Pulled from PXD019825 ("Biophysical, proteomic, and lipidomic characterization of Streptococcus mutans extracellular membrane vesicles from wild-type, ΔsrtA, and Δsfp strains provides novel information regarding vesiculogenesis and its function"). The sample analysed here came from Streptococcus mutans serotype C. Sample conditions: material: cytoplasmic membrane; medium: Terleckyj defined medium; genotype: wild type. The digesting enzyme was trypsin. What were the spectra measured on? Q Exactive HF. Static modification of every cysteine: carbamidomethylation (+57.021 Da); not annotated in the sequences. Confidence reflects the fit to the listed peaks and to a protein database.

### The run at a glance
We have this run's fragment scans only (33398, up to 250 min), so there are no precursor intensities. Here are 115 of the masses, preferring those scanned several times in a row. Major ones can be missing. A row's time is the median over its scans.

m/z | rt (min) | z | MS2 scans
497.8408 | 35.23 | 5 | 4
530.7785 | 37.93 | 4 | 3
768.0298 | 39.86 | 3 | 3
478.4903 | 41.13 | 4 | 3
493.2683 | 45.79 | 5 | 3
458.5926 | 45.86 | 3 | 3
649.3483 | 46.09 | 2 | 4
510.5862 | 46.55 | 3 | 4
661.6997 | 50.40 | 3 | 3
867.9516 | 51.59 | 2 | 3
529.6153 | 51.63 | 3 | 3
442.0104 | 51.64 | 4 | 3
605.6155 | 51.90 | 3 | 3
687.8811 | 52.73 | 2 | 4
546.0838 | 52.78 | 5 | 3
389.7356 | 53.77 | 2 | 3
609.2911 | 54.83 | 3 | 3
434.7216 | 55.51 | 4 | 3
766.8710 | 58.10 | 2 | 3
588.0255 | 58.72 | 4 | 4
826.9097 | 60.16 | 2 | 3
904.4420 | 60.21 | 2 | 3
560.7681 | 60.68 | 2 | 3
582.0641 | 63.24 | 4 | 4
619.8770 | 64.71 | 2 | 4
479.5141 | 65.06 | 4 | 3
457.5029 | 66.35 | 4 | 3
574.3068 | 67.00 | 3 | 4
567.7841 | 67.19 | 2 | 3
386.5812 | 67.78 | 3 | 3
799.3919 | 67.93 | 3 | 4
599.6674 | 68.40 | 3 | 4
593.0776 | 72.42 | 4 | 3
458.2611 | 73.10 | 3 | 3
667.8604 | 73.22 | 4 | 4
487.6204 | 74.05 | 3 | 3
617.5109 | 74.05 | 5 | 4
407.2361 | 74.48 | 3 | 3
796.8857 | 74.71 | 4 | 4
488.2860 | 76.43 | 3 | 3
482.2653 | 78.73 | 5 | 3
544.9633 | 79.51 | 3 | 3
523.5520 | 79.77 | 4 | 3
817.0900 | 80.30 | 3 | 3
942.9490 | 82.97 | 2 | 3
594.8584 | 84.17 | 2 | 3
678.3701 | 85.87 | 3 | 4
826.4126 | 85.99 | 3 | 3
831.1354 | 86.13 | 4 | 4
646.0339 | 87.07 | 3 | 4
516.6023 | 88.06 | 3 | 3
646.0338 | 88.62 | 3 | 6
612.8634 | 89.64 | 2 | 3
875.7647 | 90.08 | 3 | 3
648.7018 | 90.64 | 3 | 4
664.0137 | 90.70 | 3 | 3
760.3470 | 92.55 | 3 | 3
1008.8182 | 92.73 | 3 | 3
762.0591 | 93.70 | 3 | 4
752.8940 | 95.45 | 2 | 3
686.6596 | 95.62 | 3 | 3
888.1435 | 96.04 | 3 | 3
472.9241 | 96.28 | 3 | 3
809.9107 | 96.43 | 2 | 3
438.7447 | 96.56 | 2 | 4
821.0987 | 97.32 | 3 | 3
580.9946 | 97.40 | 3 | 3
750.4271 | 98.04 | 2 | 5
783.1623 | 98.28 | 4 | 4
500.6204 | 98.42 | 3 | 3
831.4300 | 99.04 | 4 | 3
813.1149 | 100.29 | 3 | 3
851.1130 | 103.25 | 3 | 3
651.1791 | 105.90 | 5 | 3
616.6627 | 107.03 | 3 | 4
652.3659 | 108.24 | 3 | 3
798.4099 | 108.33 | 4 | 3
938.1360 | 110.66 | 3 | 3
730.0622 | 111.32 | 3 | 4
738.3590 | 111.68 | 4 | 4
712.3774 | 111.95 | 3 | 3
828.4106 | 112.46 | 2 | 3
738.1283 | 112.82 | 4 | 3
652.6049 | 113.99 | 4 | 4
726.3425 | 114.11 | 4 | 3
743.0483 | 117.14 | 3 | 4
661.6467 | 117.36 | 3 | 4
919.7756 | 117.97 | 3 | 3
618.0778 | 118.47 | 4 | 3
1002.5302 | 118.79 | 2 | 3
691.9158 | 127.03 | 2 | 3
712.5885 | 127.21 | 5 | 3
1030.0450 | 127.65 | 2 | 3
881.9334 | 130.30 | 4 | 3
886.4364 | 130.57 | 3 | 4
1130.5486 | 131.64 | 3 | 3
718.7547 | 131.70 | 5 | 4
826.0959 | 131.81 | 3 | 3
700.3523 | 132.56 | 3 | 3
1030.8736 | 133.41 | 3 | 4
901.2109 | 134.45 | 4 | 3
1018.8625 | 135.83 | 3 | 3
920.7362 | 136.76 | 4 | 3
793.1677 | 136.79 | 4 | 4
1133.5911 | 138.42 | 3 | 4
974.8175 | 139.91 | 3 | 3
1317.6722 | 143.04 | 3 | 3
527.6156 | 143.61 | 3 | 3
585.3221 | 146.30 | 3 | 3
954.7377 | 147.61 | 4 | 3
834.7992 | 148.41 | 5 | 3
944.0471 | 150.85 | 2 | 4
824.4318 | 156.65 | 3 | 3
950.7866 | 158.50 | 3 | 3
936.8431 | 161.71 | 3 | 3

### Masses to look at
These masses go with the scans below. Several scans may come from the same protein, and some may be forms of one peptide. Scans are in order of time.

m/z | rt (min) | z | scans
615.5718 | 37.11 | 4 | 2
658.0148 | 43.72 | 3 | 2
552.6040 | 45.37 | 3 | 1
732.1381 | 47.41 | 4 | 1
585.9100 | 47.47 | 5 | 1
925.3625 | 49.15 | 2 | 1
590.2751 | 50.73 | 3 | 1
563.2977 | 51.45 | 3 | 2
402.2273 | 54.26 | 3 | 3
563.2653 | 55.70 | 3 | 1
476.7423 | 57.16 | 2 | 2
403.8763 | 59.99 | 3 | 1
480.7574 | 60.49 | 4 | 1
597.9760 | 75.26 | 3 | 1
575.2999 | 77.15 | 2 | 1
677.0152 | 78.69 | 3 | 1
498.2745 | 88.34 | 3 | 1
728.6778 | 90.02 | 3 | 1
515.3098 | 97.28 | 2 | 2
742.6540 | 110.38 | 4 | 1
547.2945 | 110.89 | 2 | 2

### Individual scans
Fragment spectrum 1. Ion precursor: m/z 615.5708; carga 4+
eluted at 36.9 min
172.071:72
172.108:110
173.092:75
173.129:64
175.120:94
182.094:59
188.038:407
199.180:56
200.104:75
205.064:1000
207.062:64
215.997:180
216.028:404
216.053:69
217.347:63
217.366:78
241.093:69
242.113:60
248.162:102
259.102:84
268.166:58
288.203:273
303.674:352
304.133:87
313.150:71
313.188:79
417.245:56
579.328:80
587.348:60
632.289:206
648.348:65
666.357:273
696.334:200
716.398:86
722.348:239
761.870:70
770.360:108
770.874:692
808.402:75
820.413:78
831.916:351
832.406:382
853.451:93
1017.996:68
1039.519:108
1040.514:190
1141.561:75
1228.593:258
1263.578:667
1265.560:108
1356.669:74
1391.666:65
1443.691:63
Leading candidate: QAILGNSITAVKPDNESSKEETK
ID confidence: 0.90
Competing matches: n/a
From: TcaA 4th domain-containing protein (SMU_502, Q8DVI6)
Peak labels: y11 = 1263.578, y15^2+ = 831.916, b7-18 = 666.357, y11^2+ = 632.289, y12^2+ = 696.334, a2 = 172.108, y2 = 248.162, internal GNS = 259.102, b6-18 = 579.328, b3 = 313.188, y7 = 808.402, b2 = 200.104, y8^3+ = 313.150, internal GNS-18 = 241.093, y12 = 1391.666, b2-18 = 182.094
Probably mixed in: GM[Oxidation]VPSGASTGEHEAVELR, charge 3, m/z 614.96; its peaks: y1 = 175.120, b2 = 205.064, y2 = 288.203, b3 = 304.133, y3 = 417.245, y5 = 587.348, y6 = 716.398, y7 = 853.451, y9 = 1039.519

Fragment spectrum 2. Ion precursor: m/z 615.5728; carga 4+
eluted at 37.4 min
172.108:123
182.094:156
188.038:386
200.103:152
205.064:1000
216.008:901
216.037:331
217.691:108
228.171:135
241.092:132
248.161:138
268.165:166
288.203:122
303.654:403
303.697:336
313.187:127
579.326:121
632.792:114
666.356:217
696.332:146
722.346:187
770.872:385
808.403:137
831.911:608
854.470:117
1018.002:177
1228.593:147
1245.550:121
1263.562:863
The same precursor as scan 1. Recurring here: scan 1's b2, b3, y2, y7, y11, y12^2+ and y15^2+.
Leading candidate: QAILGNSITAVKPDNESSKEETK
ID confidence: 0.90
Competing matches: n/a
From: TcaA 4th domain-containing protein (SMU_502, Q8DVI6)
Peak labels: y11 = 1263.562, y15^2+ = 831.911, b7-18 = 666.356, b2-18 = 182.094, b2 = 200.103, y12^2+ = 696.332, y2 = 248.161, y7 = 808.403, b3 = 313.187, a2 = 172.108, y11-18 = 1245.550, b6-18 = 579.326

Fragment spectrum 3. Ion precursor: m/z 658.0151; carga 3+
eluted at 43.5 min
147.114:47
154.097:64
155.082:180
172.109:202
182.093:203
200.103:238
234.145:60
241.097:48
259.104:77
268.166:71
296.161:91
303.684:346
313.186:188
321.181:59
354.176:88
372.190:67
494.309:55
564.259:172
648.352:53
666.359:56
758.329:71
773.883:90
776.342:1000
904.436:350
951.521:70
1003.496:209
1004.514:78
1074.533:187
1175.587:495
Relative to scan 1, this peptide measures about 487.23 Da lighter. Recurring here: that scan's b2 and b3. Shifted by that mass: scan 1's y11 to 776.342 (y7 here), y12 to 904.436 (y8 here).
Leading candidate: QAILGNSITAVKPDNESSK
ID confidence: 0.99
Competing matches: n/a
From: TcaA 4th domain-containing protein (SMU_502, Q8DVI6)
Peak labels: y7 = 776.342, y11 = 1175.587, y8 = 904.436, b2 = 200.103, y9 = 1003.496, b2-18 = 182.093, a2 = 172.109, b3 = 313.186, y10 = 1074.533, y5 = 564.259, b3-17 = 296.161, y15^2+ = 773.883, internal GNS = 259.104, y7-18 = 758.329, b10-18 = 951.521, internal LGNS = 372.190, y2 = 234.145, y3 = 321.181, b7-18 = 666.359, y1 = 147.114

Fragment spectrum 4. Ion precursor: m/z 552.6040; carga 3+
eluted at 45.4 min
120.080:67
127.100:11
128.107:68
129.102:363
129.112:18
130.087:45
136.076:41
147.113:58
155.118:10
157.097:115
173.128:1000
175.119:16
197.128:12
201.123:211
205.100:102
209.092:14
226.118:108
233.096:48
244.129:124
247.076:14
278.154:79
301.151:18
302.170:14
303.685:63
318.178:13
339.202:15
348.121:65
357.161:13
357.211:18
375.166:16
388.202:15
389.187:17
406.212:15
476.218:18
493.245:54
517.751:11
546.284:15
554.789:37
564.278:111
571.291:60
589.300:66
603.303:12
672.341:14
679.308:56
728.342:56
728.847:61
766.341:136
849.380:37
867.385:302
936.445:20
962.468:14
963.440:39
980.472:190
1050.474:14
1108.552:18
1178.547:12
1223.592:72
Leading candidate: TVTMDKLTSDASQMK
ID confidence: 0.99
Competing matches: n/a
From: TcaA 4th domain-containing protein (SMU_502, Q8DVI6)
Peak labels: a2 = 173.128, y1-18 = 129.102, y8 = 867.385, b2 = 201.123, y9 = 980.472, y7 = 766.341, internal DK = 244.129, y5 = 564.278, internal TM-28 = 205.100, y2 = 278.154, y11 = 1223.592, internal TMD = 348.121, y13^2+ 13C = 728.847, y1 = 147.113, y6 = 679.308, y13^2+ = 728.342, y4 = 493.245, internal TM = 233.096, y1-17 = 130.087, y9-17 = 963.440, y10^2+ = 554.789, y8-18 = 849.380, y4-17 = 476.218, y10 = 1108.552, internal DKL = 357.211, y3-17 = 389.187, y7-17^2+ = 375.166, y3-18 = 388.202, y3 = 406.212, y9-18 = 962.468, internal MD = 247.076, b3 = 302.170, y11-18^2+ = 603.303

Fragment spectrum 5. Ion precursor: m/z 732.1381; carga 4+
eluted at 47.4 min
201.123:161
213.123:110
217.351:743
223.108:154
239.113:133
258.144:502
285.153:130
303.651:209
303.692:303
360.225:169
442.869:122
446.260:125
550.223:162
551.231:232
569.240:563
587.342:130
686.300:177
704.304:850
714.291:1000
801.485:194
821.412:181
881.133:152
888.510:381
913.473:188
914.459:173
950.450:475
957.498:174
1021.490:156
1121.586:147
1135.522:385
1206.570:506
Leading candidate: GNISGQKVEVSSEEKLTNHSTINLNVK
ID confidence: 0.90
Competing matches: n/a
From: TcaA 4th domain-containing protein (SMU_502, Q8DVI6)
Peak labels: y8 = 888.510, y7 = 801.485, b9 = 913.473, y17^2+ = 957.498, y3 = 360.225, y24^3+ = 881.133, y10-18 = 1121.586, y5 = 587.342, b3 = 285.153

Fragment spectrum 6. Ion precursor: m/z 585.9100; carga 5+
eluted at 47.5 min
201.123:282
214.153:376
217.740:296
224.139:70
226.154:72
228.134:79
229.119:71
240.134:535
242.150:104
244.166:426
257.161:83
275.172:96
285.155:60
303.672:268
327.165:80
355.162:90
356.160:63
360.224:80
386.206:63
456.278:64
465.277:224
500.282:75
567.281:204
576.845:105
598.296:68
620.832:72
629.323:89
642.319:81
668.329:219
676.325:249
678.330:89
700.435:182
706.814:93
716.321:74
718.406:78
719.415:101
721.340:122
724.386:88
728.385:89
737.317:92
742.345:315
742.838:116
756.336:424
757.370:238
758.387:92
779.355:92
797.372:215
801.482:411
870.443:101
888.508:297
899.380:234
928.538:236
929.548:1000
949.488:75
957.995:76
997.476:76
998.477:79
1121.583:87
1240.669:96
Same neutral mass as scan 5, at another charge and at about the same time. Recurring here: that scan's b3, y3, y7 and y8.
Leading candidate: GNISGQKVEVSSEEKLTNHSTINLNVK
ID confidence: 0.60
Competing matches: n/a
From: TcaA 4th domain-containing protein (SMU_502, Q8DVI6), if the peptide is right
Peak labels: y7 = 801.482, y8 = 888.508, b7-17 = 668.329, y6 = 700.435, y11 = 1240.669, b4-17 = 355.162, a3 = 257.161, y3 = 360.224, y11^2+ = 620.832, y4-17 = 456.278, b3 = 285.155

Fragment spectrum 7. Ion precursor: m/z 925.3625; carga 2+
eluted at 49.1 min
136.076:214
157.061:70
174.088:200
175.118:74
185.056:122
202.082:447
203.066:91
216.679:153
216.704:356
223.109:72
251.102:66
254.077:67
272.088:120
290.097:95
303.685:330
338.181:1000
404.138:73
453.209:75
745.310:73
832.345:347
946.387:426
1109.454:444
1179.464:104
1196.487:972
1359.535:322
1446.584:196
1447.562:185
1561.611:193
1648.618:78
Leading candidate: NSSDSYSYNSYEDYR
ID confidence: 0.99
Competing matches: n/a
From: TcaA 4th domain-containing protein (SMU_502, Q8DVI6)
Peak labels: y2 = 338.181, y9 = 1196.487, b2 = 202.082, y8 = 1109.454, y7 = 946.387, y6 = 832.345, y10 = 1359.535, Imm-Y = 136.076, a2 = 174.088, y11 = 1446.584, y12 = 1561.611, b2-17 = 185.056, b3-17 = 272.088, y9-17 = 1179.464, internal SSD = 290.097, internal SD = 203.066, y13 = 1648.618, y3 = 453.209, y1 = 175.118, b4 = 404.138, y5 = 745.310, internal SY-28 = 223.109, internal SY = 251.102

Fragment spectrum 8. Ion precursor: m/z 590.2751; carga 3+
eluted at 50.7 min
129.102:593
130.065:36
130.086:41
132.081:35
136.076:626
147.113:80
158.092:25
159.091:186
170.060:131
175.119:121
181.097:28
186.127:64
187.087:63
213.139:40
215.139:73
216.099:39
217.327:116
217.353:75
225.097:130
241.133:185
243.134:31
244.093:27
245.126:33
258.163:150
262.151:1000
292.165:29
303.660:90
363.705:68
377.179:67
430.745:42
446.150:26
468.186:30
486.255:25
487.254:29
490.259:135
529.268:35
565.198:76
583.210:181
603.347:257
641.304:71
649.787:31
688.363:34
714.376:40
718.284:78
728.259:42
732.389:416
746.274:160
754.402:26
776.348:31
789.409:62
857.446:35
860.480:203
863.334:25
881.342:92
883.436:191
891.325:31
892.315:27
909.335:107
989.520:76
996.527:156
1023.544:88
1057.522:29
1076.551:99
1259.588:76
Leading candidate: HSQDDYYKELIDSR
ID confidence: 0.99
Competing matches: n/a
From: Aspartate carbamoyltransferase catalytic subunit (pyrB, Q8DUP5)
Peak labels: y2 = 262.151, Imm-Y = 136.076, y6 = 732.389, y5 = 603.347, y7 = 860.480, b5 = 583.210, b6 = 746.274, y4 = 490.259, b2 = 225.097, y1 = 175.119, b7 = 909.335, a7 = 881.342, y8 = 1023.544, b5-18 = 565.198, internal EL-28 = 215.139, y3 = 377.179, b6-18 = 728.259, y7^2+ = 430.745, y6-18 = 714.376, internal SQ = 216.099, y2-17 = 245.126, b7-18 = 891.325, internal EL = 243.134, b4 = 468.186, internal YK = 292.165, internal QD = 244.093, b7-17 = 892.315, internal SQDD = 446.150, y1-17 = 158.092
Probably mixed in: WVLTGHSTVTNLNAEK, charge 3, m/z 590.64; its peaks: y1 = 147.113, y6 = 688.363, y7 = 789.409, y9 = 989.520, y10 = 1076.551

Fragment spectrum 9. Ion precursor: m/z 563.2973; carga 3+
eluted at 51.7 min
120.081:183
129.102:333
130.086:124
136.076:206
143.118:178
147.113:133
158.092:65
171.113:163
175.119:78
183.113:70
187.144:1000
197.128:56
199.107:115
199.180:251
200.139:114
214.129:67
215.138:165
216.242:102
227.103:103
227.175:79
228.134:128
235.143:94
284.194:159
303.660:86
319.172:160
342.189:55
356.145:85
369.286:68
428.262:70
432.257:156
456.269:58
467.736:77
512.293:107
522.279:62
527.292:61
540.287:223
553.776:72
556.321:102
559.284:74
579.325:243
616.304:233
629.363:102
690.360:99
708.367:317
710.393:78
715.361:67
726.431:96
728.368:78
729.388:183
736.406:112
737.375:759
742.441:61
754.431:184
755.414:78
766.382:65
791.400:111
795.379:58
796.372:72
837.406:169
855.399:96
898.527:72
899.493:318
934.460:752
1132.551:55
Leading candidate: TIGRQPTPEEFISGR
ID confidence: 0.99
Competing matches: n/a
From: TcaA 4th domain-containing protein (SMU_502, Q8DVI6)
Peak labels: a2 = 187.144, y13^2+ = 737.375, y8 = 934.460, y6 = 708.367, y5 = 579.325, b7 = 754.431, Imm-F = 120.081, internal IG-28 = 143.118, y7 = 837.406, b2 = 215.138, internal IG = 171.113, y3 = 319.172, y4 = 432.257, internal PT = 199.107, b7-18 = 736.406, internal PE = 227.103, b5 = 556.321, y6-18 = 690.360, internal PEE = 356.145, y13-18^2+ = 728.368, y1 = 175.119, y8^2+ = 467.736, b4 = 428.262, y2-18 = 214.129, y1-17 = 158.092, b2-18 = 197.128, internal GRQ = 342.189, y10 = 1132.551

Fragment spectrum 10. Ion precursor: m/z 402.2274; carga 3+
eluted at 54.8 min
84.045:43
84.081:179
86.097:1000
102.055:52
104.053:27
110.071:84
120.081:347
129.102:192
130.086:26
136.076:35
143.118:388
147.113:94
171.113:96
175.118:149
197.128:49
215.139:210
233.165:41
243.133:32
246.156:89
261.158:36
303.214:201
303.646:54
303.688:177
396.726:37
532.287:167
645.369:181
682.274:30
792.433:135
Leading candidate: GLELFINDKR
ID confidence: 0.99
Competing matches: n/a
From: TcaA 4th domain-containing protein (SMU_502, Q8DVI6)
Peak labels: Imm-L/I = 86.097, a2 = 143.118, Imm-F = 120.081, internal LE-28 = 215.139, y2 = 303.214, y5 = 645.369, Imm-K-17 = 84.081, y4 = 532.287, y1 = 175.118, y6 = 792.433, b2 = 171.113, Imm-E = 102.055, Imm-E-18 = 84.045, internal LF-28 = 233.165, y6^2+ = 396.726, internal LF = 261.158, internal LE = 243.133

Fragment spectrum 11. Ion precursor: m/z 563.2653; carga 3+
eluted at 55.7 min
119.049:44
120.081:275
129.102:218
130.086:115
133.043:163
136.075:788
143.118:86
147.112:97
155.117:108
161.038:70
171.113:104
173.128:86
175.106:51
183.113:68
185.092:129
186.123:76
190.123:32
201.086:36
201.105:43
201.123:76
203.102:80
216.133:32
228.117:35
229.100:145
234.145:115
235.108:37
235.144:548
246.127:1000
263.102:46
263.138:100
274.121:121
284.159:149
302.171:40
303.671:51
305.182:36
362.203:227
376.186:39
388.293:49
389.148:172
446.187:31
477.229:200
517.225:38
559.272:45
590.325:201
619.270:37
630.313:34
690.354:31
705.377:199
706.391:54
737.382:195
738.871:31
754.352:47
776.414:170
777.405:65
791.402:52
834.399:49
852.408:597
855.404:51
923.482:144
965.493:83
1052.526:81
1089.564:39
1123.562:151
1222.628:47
Relative to scan 4, the neutral mass is about 31.98 Da heavier. Recurring here: scan 4's b2, b3 and y1.
Leading candidate: TVTM[Oxidation]DKLTSDASQM[Oxidation]K
ID confidence: 0.60
Competing matches: n/a
From: TcaA 4th domain-containing protein (SMU_502, Q8DVI6), if the peptide is right
Peak labels: y1-18 = 129.102, b3-18 = 284.159, y1-17 = 130.086, y1 = 147.112, a2 = 173.128, b2 = 201.123, b2-18 = 183.113, b3 = 302.171

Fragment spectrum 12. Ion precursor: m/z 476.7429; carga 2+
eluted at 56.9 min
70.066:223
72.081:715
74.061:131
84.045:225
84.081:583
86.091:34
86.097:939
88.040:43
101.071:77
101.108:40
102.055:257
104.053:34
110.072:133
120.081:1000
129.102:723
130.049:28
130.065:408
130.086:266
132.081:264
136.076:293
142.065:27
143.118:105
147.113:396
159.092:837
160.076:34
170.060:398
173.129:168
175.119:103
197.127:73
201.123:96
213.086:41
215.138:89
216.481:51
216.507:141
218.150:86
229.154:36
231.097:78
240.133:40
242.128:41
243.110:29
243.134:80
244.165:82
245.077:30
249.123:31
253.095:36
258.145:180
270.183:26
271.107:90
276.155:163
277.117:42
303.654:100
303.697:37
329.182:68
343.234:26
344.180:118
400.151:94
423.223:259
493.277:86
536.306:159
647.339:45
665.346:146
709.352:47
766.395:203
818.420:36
Leading candidate: WTELFEK
ID confidence: 0.99
Competing matches: n/a
From: TcaA 4th domain-containing protein (SMU_502, Q8DVI6)
Peak labels: Imm-F = 120.081, Imm-L/I = 86.097, Imm-W = 159.092, y1-18 = 129.102, Imm-K-17 = 84.081, y1 = 147.113, y1-17 = 130.086, y3 = 423.223, Imm-E = 102.055, Imm-E-18 = 84.045, y6 = 766.395, y2-18 = 258.145, y2 = 276.155, y4 = 536.306, y5 = 665.346, Imm-T = 74.061, internal TEL = 344.180, internal EL-28 = 215.138, internal EL = 243.134, internal TE = 231.097, y5-18 = 647.339, internal FE = 277.117, internal TE-18 = 213.086, Imm-K = 101.108, internal FE-28 = 249.123

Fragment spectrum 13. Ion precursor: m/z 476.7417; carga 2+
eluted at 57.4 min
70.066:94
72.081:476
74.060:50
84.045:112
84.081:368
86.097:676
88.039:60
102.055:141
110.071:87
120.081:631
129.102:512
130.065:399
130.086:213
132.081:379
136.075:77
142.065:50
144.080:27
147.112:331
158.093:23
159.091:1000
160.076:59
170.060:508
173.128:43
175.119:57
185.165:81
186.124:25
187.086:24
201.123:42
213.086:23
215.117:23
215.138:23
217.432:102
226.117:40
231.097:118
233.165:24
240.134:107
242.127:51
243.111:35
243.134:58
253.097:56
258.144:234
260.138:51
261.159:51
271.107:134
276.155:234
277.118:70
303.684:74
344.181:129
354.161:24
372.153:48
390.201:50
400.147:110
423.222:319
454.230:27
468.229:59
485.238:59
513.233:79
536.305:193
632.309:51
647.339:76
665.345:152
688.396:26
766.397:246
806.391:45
Same precursor as scan 12. The peaks in common include scan 12's y1, y2, y3, y4, y5 and y6.
Leading candidate: WTELFEK
ID confidence: 0.99
Competing matches: n/a
From: TcaA 4th domain-containing protein (SMU_502, Q8DVI6)
Peak labels: Imm-W = 159.091, Imm-L/I = 86.097, Imm-F = 120.081, y1-18 = 129.102, Imm-K-17 = 84.081, y1 = 147.112, y3 = 423.222, y6 = 766.397, y2-18 = 258.144, y2 = 276.155, y1-17 = 130.086, y4 = 536.305, y5 = 665.345, Imm-E = 102.055, internal TEL = 344.181, internal TE = 231.097, Imm-E-18 = 84.045, y5-18 = 647.339, internal FE = 277.118, parent-17^2+ = 468.229, internal EL = 243.134, internal LF = 261.159, a2 = 260.138, internal ELF = 390.201, Imm-T = 74.060, internal LF-28 = 233.165, internal EL-28 = 215.138, internal TE-18 = 213.086

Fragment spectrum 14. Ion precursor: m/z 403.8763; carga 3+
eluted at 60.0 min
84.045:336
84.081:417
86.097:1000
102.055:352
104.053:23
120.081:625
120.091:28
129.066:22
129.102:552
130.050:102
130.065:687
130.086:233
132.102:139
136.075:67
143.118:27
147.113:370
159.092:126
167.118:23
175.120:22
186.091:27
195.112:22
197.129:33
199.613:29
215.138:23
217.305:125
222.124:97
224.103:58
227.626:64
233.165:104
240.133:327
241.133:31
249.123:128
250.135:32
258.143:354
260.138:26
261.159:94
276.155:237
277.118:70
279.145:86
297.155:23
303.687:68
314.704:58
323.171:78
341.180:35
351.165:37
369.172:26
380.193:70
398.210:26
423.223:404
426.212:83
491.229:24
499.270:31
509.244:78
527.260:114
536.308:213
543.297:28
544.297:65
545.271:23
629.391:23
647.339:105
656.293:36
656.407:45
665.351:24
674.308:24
Against scan 12, this peptide measures about 257.14 Da heavier. Shared peaks include scan 12's y1, y2, y3, y4 and y5.
Leading candidate: EKWTELFEK
ID confidence: 0.99
Competing matches: n/a
From: TcaA 4th domain-containing protein (SMU_502, Q8DVI6)
Peak labels: Imm-L/I = 86.097, Imm-F = 120.081, y1-18 = 129.102, Imm-K-17 = 84.081, y3 = 423.223, y1 = 147.113, b2 = 258.143, a1 = 102.055, Imm-E-18 = 84.045, b2-18 = 240.133, y2 = 276.155, y1-17 = 130.086, y4 = 536.308, internal FE-28 = 249.123, Imm-W = 159.092, b4-18 = 527.260, y5-18 = 647.339, internal LF-28 = 233.165, internal LF = 261.159, b3-18 = 426.212, internal FE = 277.118, b5 = 674.308, y5 = 665.351, b4 = 545.271

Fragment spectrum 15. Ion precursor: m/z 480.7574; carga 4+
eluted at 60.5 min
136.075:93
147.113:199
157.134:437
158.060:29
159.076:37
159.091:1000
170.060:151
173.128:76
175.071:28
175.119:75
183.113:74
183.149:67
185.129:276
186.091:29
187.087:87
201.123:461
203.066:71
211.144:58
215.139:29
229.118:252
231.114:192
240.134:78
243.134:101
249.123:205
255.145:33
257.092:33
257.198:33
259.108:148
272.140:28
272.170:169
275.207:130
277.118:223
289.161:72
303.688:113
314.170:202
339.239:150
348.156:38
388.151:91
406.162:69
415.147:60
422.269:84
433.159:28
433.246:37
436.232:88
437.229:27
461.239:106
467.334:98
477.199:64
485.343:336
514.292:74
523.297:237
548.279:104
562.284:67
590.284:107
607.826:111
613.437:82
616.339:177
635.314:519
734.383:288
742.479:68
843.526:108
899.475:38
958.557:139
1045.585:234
Leading candidate: ALEFEVWSDTEKPIKK
ID confidence: 0.99
Competing matches: n/a
From: TcaA 4th domain-containing protein (SMU_502, Q8DVI6)
Peak labels: Imm-W = 159.091, internal EV-28 = 201.123, a2 = 157.134, y4 = 485.343, b2 = 185.129, internal EV = 229.118, y9^2+ = 523.297, y9 = 1045.585, internal EF = 277.118, internal EF-28 = 249.123, b3 = 314.170, y1 = 147.113, y10^2+ = 616.339, internal KPI = 339.239, internal EF-18 = 259.108, y8 = 958.557, y2 = 275.207, y10-17^2+ = 607.826, y7 = 843.526, b5 = 590.284, b4 = 461.239, internal LE = 243.134, y4-18 = 467.334, internal EFE-18 = 388.151, y7^2+ = 422.269, y5 = 613.437, y9-18^2+ = 514.292, internal SD = 203.066, internal EFE = 406.162, y6 = 742.479, a5 = 562.284, internal PI-28 = 183.149, internal PI = 211.144, a4 = 433.246, y2-18 = 257.198, internal LE-28 = 215.139, internal SD-28 = 175.071

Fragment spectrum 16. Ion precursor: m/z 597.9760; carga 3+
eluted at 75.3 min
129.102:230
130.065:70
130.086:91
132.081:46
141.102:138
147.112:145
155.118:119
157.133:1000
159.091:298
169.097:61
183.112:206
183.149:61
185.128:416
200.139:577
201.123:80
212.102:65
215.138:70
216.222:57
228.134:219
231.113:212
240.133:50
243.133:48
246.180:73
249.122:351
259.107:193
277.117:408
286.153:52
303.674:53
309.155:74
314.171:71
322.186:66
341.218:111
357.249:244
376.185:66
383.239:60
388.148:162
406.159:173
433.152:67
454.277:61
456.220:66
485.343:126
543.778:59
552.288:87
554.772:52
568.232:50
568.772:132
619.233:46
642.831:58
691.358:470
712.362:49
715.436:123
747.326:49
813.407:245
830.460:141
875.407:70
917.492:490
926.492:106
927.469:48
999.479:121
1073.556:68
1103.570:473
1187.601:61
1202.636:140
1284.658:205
Compared with scan 15, this peptide measures about 128.09 Da lighter. The peaks in common include scan 15's b2, b3 and y1. Shifted by that mass: that scan's y4 to 357.249 (y3 here), y5 to 485.343 (y4 here), y7 to 715.436 (y6 here), y8 to 830.460 (y7 here), y9 to 917.492 (y8 here).
Leading candidate: ALEFEVWSDTEKPIK
ID confidence: 0.99
Competing matches: n/a
From: TcaA 4th domain-containing protein (SMU_502, Q8DVI6)
Peak labels: a2 = 157.133, y8 = 917.492, y9 = 1103.570, b2 = 185.128, Imm-W = 159.091, y3 = 357.249, y1-18 = 129.102, internal EFE = 406.159, internal EFE-18 = 388.148, y1 = 147.112, y7 = 830.460, y10 = 1202.636, y4 = 485.343, y6 = 715.436, y1-17 = 130.086, y9^2+ = 552.288, b3 = 314.171, internal SDTE = 433.152, internal FEV = 376.185, y9-17^2+ = 543.778

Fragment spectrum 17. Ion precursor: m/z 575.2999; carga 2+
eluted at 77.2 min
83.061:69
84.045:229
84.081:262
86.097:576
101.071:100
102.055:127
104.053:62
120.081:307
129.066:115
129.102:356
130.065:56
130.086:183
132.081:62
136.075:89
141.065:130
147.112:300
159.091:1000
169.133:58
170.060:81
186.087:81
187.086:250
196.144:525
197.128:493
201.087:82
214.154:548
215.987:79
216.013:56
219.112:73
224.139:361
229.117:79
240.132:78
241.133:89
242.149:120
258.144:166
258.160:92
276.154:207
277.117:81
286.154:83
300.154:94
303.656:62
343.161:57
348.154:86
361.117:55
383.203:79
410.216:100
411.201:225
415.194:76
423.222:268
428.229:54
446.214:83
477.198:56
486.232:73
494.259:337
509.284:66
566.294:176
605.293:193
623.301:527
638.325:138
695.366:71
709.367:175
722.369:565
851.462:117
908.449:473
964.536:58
Leading candidate: QLWVEAFEK
ID confidence: 0.99
Competing matches: n/a
From: TcaA 4th domain-containing protein (SMU_502, Q8DVI6)
Peak labels: Imm-W = 159.091, Imm-L/I = 86.097, y6 = 722.369, a2 = 214.154, y5 = 623.301, y7 = 908.449, b2-18 = 224.139, y1-18 = 129.102, y4 = 494.259, Imm-F = 120.081, y1 = 147.112, y3 = 423.222, Imm-K-17 = 84.081, Imm-E-18 = 84.045, b3-17 = 411.201, y2 = 276.154, y5-18 = 605.293, y1-17 = 130.086, parent-18^2+ = 566.294, b6-18 = 709.367, y2-18 = 258.144, b5-18 = 638.325, Imm-E = 102.055, b2 = 242.149, b3-18 = 410.216, a1 = 101.071, internal VEA = 300.154, internal WV-28 = 258.160, internal EAF = 348.154, y7-17^2+ = 446.214, internal WV = 286.154, internal EA = 201.087, internal FE = 277.117, internal VE = 229.117, internal WVE = 415.194, internal WVEA = 486.232, internal AF = 219.112, b4-18 = 509.284, internal EAFE = 477.198, b3 = 428.229

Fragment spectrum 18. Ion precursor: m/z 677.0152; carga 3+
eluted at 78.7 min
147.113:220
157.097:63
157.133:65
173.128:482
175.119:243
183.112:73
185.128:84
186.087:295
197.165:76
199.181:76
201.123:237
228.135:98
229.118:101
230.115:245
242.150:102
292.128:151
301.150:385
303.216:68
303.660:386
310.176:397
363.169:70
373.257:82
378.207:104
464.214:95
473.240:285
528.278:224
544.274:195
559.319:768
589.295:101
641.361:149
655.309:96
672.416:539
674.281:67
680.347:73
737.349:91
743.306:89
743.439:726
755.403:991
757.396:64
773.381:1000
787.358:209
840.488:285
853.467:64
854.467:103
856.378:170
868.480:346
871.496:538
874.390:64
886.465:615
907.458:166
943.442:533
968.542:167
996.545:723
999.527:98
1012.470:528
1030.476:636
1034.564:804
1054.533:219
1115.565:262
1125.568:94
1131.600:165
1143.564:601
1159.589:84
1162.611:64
Leading candidate: GVLDRDTADSLITQAYYK
ID confidence: 0.99
Competing matches: n/a
From: TcaA 4th domain-containing protein (SMU_502, Q8DVI6)
Peak labels: y6 = 773.381, b10 = 1030.476, y7 = 886.465, b11 = 1143.564, b9 = 943.442, b10-18 = 1012.470, y2 = 310.176, internal TQA = 301.150, y3 = 473.240, a11 = 1115.565, y1 = 147.113, y4 = 544.274, y5-17 = 655.309, internal TQAY = 464.214, internal QAY = 363.169, b2 = 157.097
Probably mixed in: LREEINLQYQALGEVVR, charge 3, m/z 677.37; its peaks: y1 = 175.119, y3 = 373.257, b4 = 528.278, y5 = 559.319, b5 = 641.361, y7 = 743.439, b6 = 755.403, y8 = 871.496, b8 = 996.545, y9 = 1034.564

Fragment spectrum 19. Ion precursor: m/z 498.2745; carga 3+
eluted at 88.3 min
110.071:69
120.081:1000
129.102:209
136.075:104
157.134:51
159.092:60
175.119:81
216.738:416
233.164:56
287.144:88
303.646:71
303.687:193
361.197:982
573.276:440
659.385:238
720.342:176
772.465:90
Leading candidate: VGNKFLIFPDWR via the M+1 peak
ID confidence: 0.90
Competing matches: n/a
From: TcaA 4th domain-containing protein (SMU_502, Q8DVI6)
Peak labels: Imm-F = 120.081, y2 = 361.197, y4 = 573.276, b6 = 659.385, a2 = 129.102, y5 = 720.342, b7 = 772.465, y4^2+ = 287.144, y1 = 175.119, Imm-W = 159.092

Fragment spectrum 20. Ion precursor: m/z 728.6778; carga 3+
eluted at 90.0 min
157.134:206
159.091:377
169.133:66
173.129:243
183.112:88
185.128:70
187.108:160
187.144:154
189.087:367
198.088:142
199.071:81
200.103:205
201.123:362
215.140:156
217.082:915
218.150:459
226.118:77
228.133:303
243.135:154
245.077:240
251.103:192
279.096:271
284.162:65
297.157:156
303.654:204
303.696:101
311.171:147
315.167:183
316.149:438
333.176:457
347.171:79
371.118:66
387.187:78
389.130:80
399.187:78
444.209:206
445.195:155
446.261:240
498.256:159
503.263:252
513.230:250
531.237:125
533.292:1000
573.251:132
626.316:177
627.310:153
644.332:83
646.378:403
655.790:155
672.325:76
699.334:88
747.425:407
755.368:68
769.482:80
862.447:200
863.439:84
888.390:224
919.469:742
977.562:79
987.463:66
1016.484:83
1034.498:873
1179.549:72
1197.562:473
Leading candidate: SEVQSIEDVYDGDTISLDAK
ID confidence: 0.99
Competing matches: n/a
From: TcaA 4th domain-containing protein (SMU_502, Q8DVI6)
Peak labels: y5 = 533.292, b2 = 217.082, y10 = 1034.498, y9 = 919.469, y11 = 1197.562, y2 = 218.150, y3 = 333.176, b3 = 316.149, y7 = 747.425, y6 = 646.378, a2 = 189.087, y2-17 = 201.123, internal VQ = 228.133, internal YD = 279.096, b5-18 = 513.230, internal ED = 245.077, y4 = 446.261, b8 = 888.390, b4 = 444.209, y8 = 862.447, internal YD-28 = 251.103, y3-18 = 315.167, b6-18 = 626.316, internal TI = 215.140, internal SIED = 445.195, internal TI-28 = 187.144, internal IE = 243.135, b5 = 531.237, y10-18 = 1016.484, b6 = 644.332, b2-18 = 199.071, internal DGDT = 389.130, internal GDTI = 387.187, y11-18 = 1179.549, b9 = 987.463

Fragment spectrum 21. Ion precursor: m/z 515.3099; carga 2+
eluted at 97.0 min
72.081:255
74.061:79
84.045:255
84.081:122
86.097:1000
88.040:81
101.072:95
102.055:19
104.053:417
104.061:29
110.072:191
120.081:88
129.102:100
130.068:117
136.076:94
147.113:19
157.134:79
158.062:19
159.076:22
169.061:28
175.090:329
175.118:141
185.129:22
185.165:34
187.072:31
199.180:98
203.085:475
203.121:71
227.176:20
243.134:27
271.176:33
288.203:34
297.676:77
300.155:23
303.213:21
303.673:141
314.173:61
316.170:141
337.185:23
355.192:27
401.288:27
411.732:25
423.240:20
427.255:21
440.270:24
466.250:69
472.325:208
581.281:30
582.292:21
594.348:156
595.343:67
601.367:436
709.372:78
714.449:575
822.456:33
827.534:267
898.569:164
Leading candidate: MAILEAILR
ID confidence: 0.99
Competing matches: n/a
From: Aspartate carbamoyltransferase catalytic subunit (pyrB, Q8DUP5)
Peak labels: Imm-L/I = 86.097, y6 = 714.449, b2 = 203.085, y5 = 601.367, Imm-M = 104.053, a2 = 175.090, y7 = 827.534, Imm-E-18 = 84.045, y4 = 472.325, y8 = 898.569, y1 = 175.118, b3 = 316.170, internal IL-28 = 199.180, internal AI-28 = 157.134, internal LEA = 314.173, y2 = 288.203, y2-17 = 271.176, internal LE = 243.134, y3 = 401.288, internal AI = 185.129, internal AILE = 427.255, internal IL = 227.176, Imm-E = 102.055

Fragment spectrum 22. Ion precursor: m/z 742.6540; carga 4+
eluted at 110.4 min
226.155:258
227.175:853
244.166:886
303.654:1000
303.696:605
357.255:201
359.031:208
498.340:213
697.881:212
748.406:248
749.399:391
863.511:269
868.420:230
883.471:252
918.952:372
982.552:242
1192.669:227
Leading candidate: LLEGIKDNVQ[Deamidated]TFITTTSLEHLQQLPK
ID confidence: 0.50
Competing matches: LLEGIKDNVQTFITTTSLEHLQQLPK via the M+1 peak (prob. 0.30); LLEGIKDN[Deamidated]VQTFITTTSLEHLQQLPK (prob. 0.10)
Deamidation and a 13C precursor both add about 1 Da.
From: DNA replication and repair protein RecF (recF, Q8DRR3)
Peak labels (first sequence): y2 = 244.166, b2 = 227.175, y7 = 863.511, y2-18 = 226.155, b8 = 883.471, y13^2+ = 748.406, b9 = 982.552, y10 = 1192.669, y12^2+ = 697.881, y3 = 357.255

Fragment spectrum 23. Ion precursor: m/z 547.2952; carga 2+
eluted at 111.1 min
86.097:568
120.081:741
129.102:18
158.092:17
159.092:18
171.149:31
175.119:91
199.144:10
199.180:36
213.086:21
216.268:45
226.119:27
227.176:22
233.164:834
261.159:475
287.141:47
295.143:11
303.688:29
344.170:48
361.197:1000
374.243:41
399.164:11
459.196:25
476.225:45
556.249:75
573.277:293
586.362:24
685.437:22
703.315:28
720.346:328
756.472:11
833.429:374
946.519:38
Leading candidate: FLIFPDWR
ID confidence: 0.99
Competing matches: n/a
From: TcaA 4th domain-containing protein (SMU_502, Q8DVI6)
Peak labels: y2 = 361.197, a2 = 233.164, Imm-F = 120.081, Imm-L/I = 86.097, b2 = 261.159, y6 = 833.429, y5 = 720.346, y4 = 573.277, y1 = 175.119, y4-17 = 556.249, y2-17 = 344.170, y4^2+ = 287.141, y3 = 476.225, b3 = 374.243, y7 = 946.519, internal LI-28 = 199.180, y5-17 = 703.315, y3-17 = 459.196, internal LI = 227.176, internal PD = 213.086, Imm-W = 159.092, y1-17 = 158.092, internal PDW = 399.164

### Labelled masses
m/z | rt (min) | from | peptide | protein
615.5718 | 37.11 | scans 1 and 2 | QAILGNSITAVKPDNESSKEETK | TcaA 4th domain-containing protein (Q8DVI6)
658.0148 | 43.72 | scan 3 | QAILGNSITAVKPDNESSK | TcaA 4th domain-containing protein (Q8DVI6)
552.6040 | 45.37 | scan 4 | TVTMDKLTSDASQMK | TcaA 4th domain-containing protein (Q8DVI6)
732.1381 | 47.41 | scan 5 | GNISGQKVEVSSEEKLTNHSTINLNVK | TcaA 4th domain-containing protein (Q8DVI6)
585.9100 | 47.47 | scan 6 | GNISGQKVEVSSEEKLTNHSTINLNVK (uncertain) | TcaA 4th domain-containing protein (Q8DVI6), if the peptide is right
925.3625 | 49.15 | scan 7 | NSSDSYSYNSYEDYR | TcaA 4th domain-containing protein (Q8DVI6)
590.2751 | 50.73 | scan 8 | HSQDDYYKELIDSR | pyrB
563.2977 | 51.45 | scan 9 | TIGRQPTPEEFISGR | TcaA 4th domain-containing protein (Q8DVI6)
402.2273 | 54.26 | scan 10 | GLELFINDKR | TcaA 4th domain-containing protein (Q8DVI6)
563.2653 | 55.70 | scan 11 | TVTM[Oxidation]DKLTSDASQM[Oxidation]K (uncertain) | TcaA 4th domain-containing protein (Q8DVI6), if the peptide is right
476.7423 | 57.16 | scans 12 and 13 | WTELFEK | TcaA 4th domain-containing protein (Q8DVI6)
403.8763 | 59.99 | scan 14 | EKWTELFEK | TcaA 4th domain-containing protein (Q8DVI6)
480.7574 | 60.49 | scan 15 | ALEFEVWSDTEKPIKK | TcaA 4th domain-containing protein (Q8DVI6)
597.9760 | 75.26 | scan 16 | ALEFEVWSDTEKPIK | TcaA 4th domain-containing protein (Q8DVI6)
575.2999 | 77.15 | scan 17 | QLWVEAFEK | TcaA 4th domain-containing protein (Q8DVI6)
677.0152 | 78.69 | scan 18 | GVLDRDTADSLITQAYYK | TcaA 4th domain-containing protein (Q8DVI6)
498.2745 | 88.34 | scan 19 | VGNKFLIFPDWR via the M+1 peak | TcaA 4th domain-containing protein (Q8DVI6)
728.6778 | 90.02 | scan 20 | SEVQSIEDVYDGDTISLDAK | TcaA 4th domain-containing protein (Q8DVI6)
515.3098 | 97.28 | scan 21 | MAILEAILR | pyrB
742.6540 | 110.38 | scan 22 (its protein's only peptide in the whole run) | LLEGIKDNVQ[Deamidated]TFITTTSLEHLQQLPK (uncertain) | recF (rests on one peptide)
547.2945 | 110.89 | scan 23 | FLIFPDWR | TcaA 4th domain-containing protein (Q8DVI6)

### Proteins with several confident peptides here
- Scans 1, 2, 3, 4, 5, 7, 9, 10, 12, 13, 14, 15, 16, 17, 18, 19, 20 and 23: 16 peptides of TcaA 4th domain-containing protein (SMU_502, Q8DVI6). These scans cover residues 5-13, 58-80, 96-119, 197-212, 225-239, 241-252, 268-277, 304-330, 387-424 and 534-548 of its 566 residues. Scans 6 and 11 may belong here too.
- Scans 8 and 21: 2 peptides of Aspartate carbamoyltransferase catalytic subunit (pyrB, Q8DUP5). These scans cover residues 110-123 and 297-305 of its 308 residues.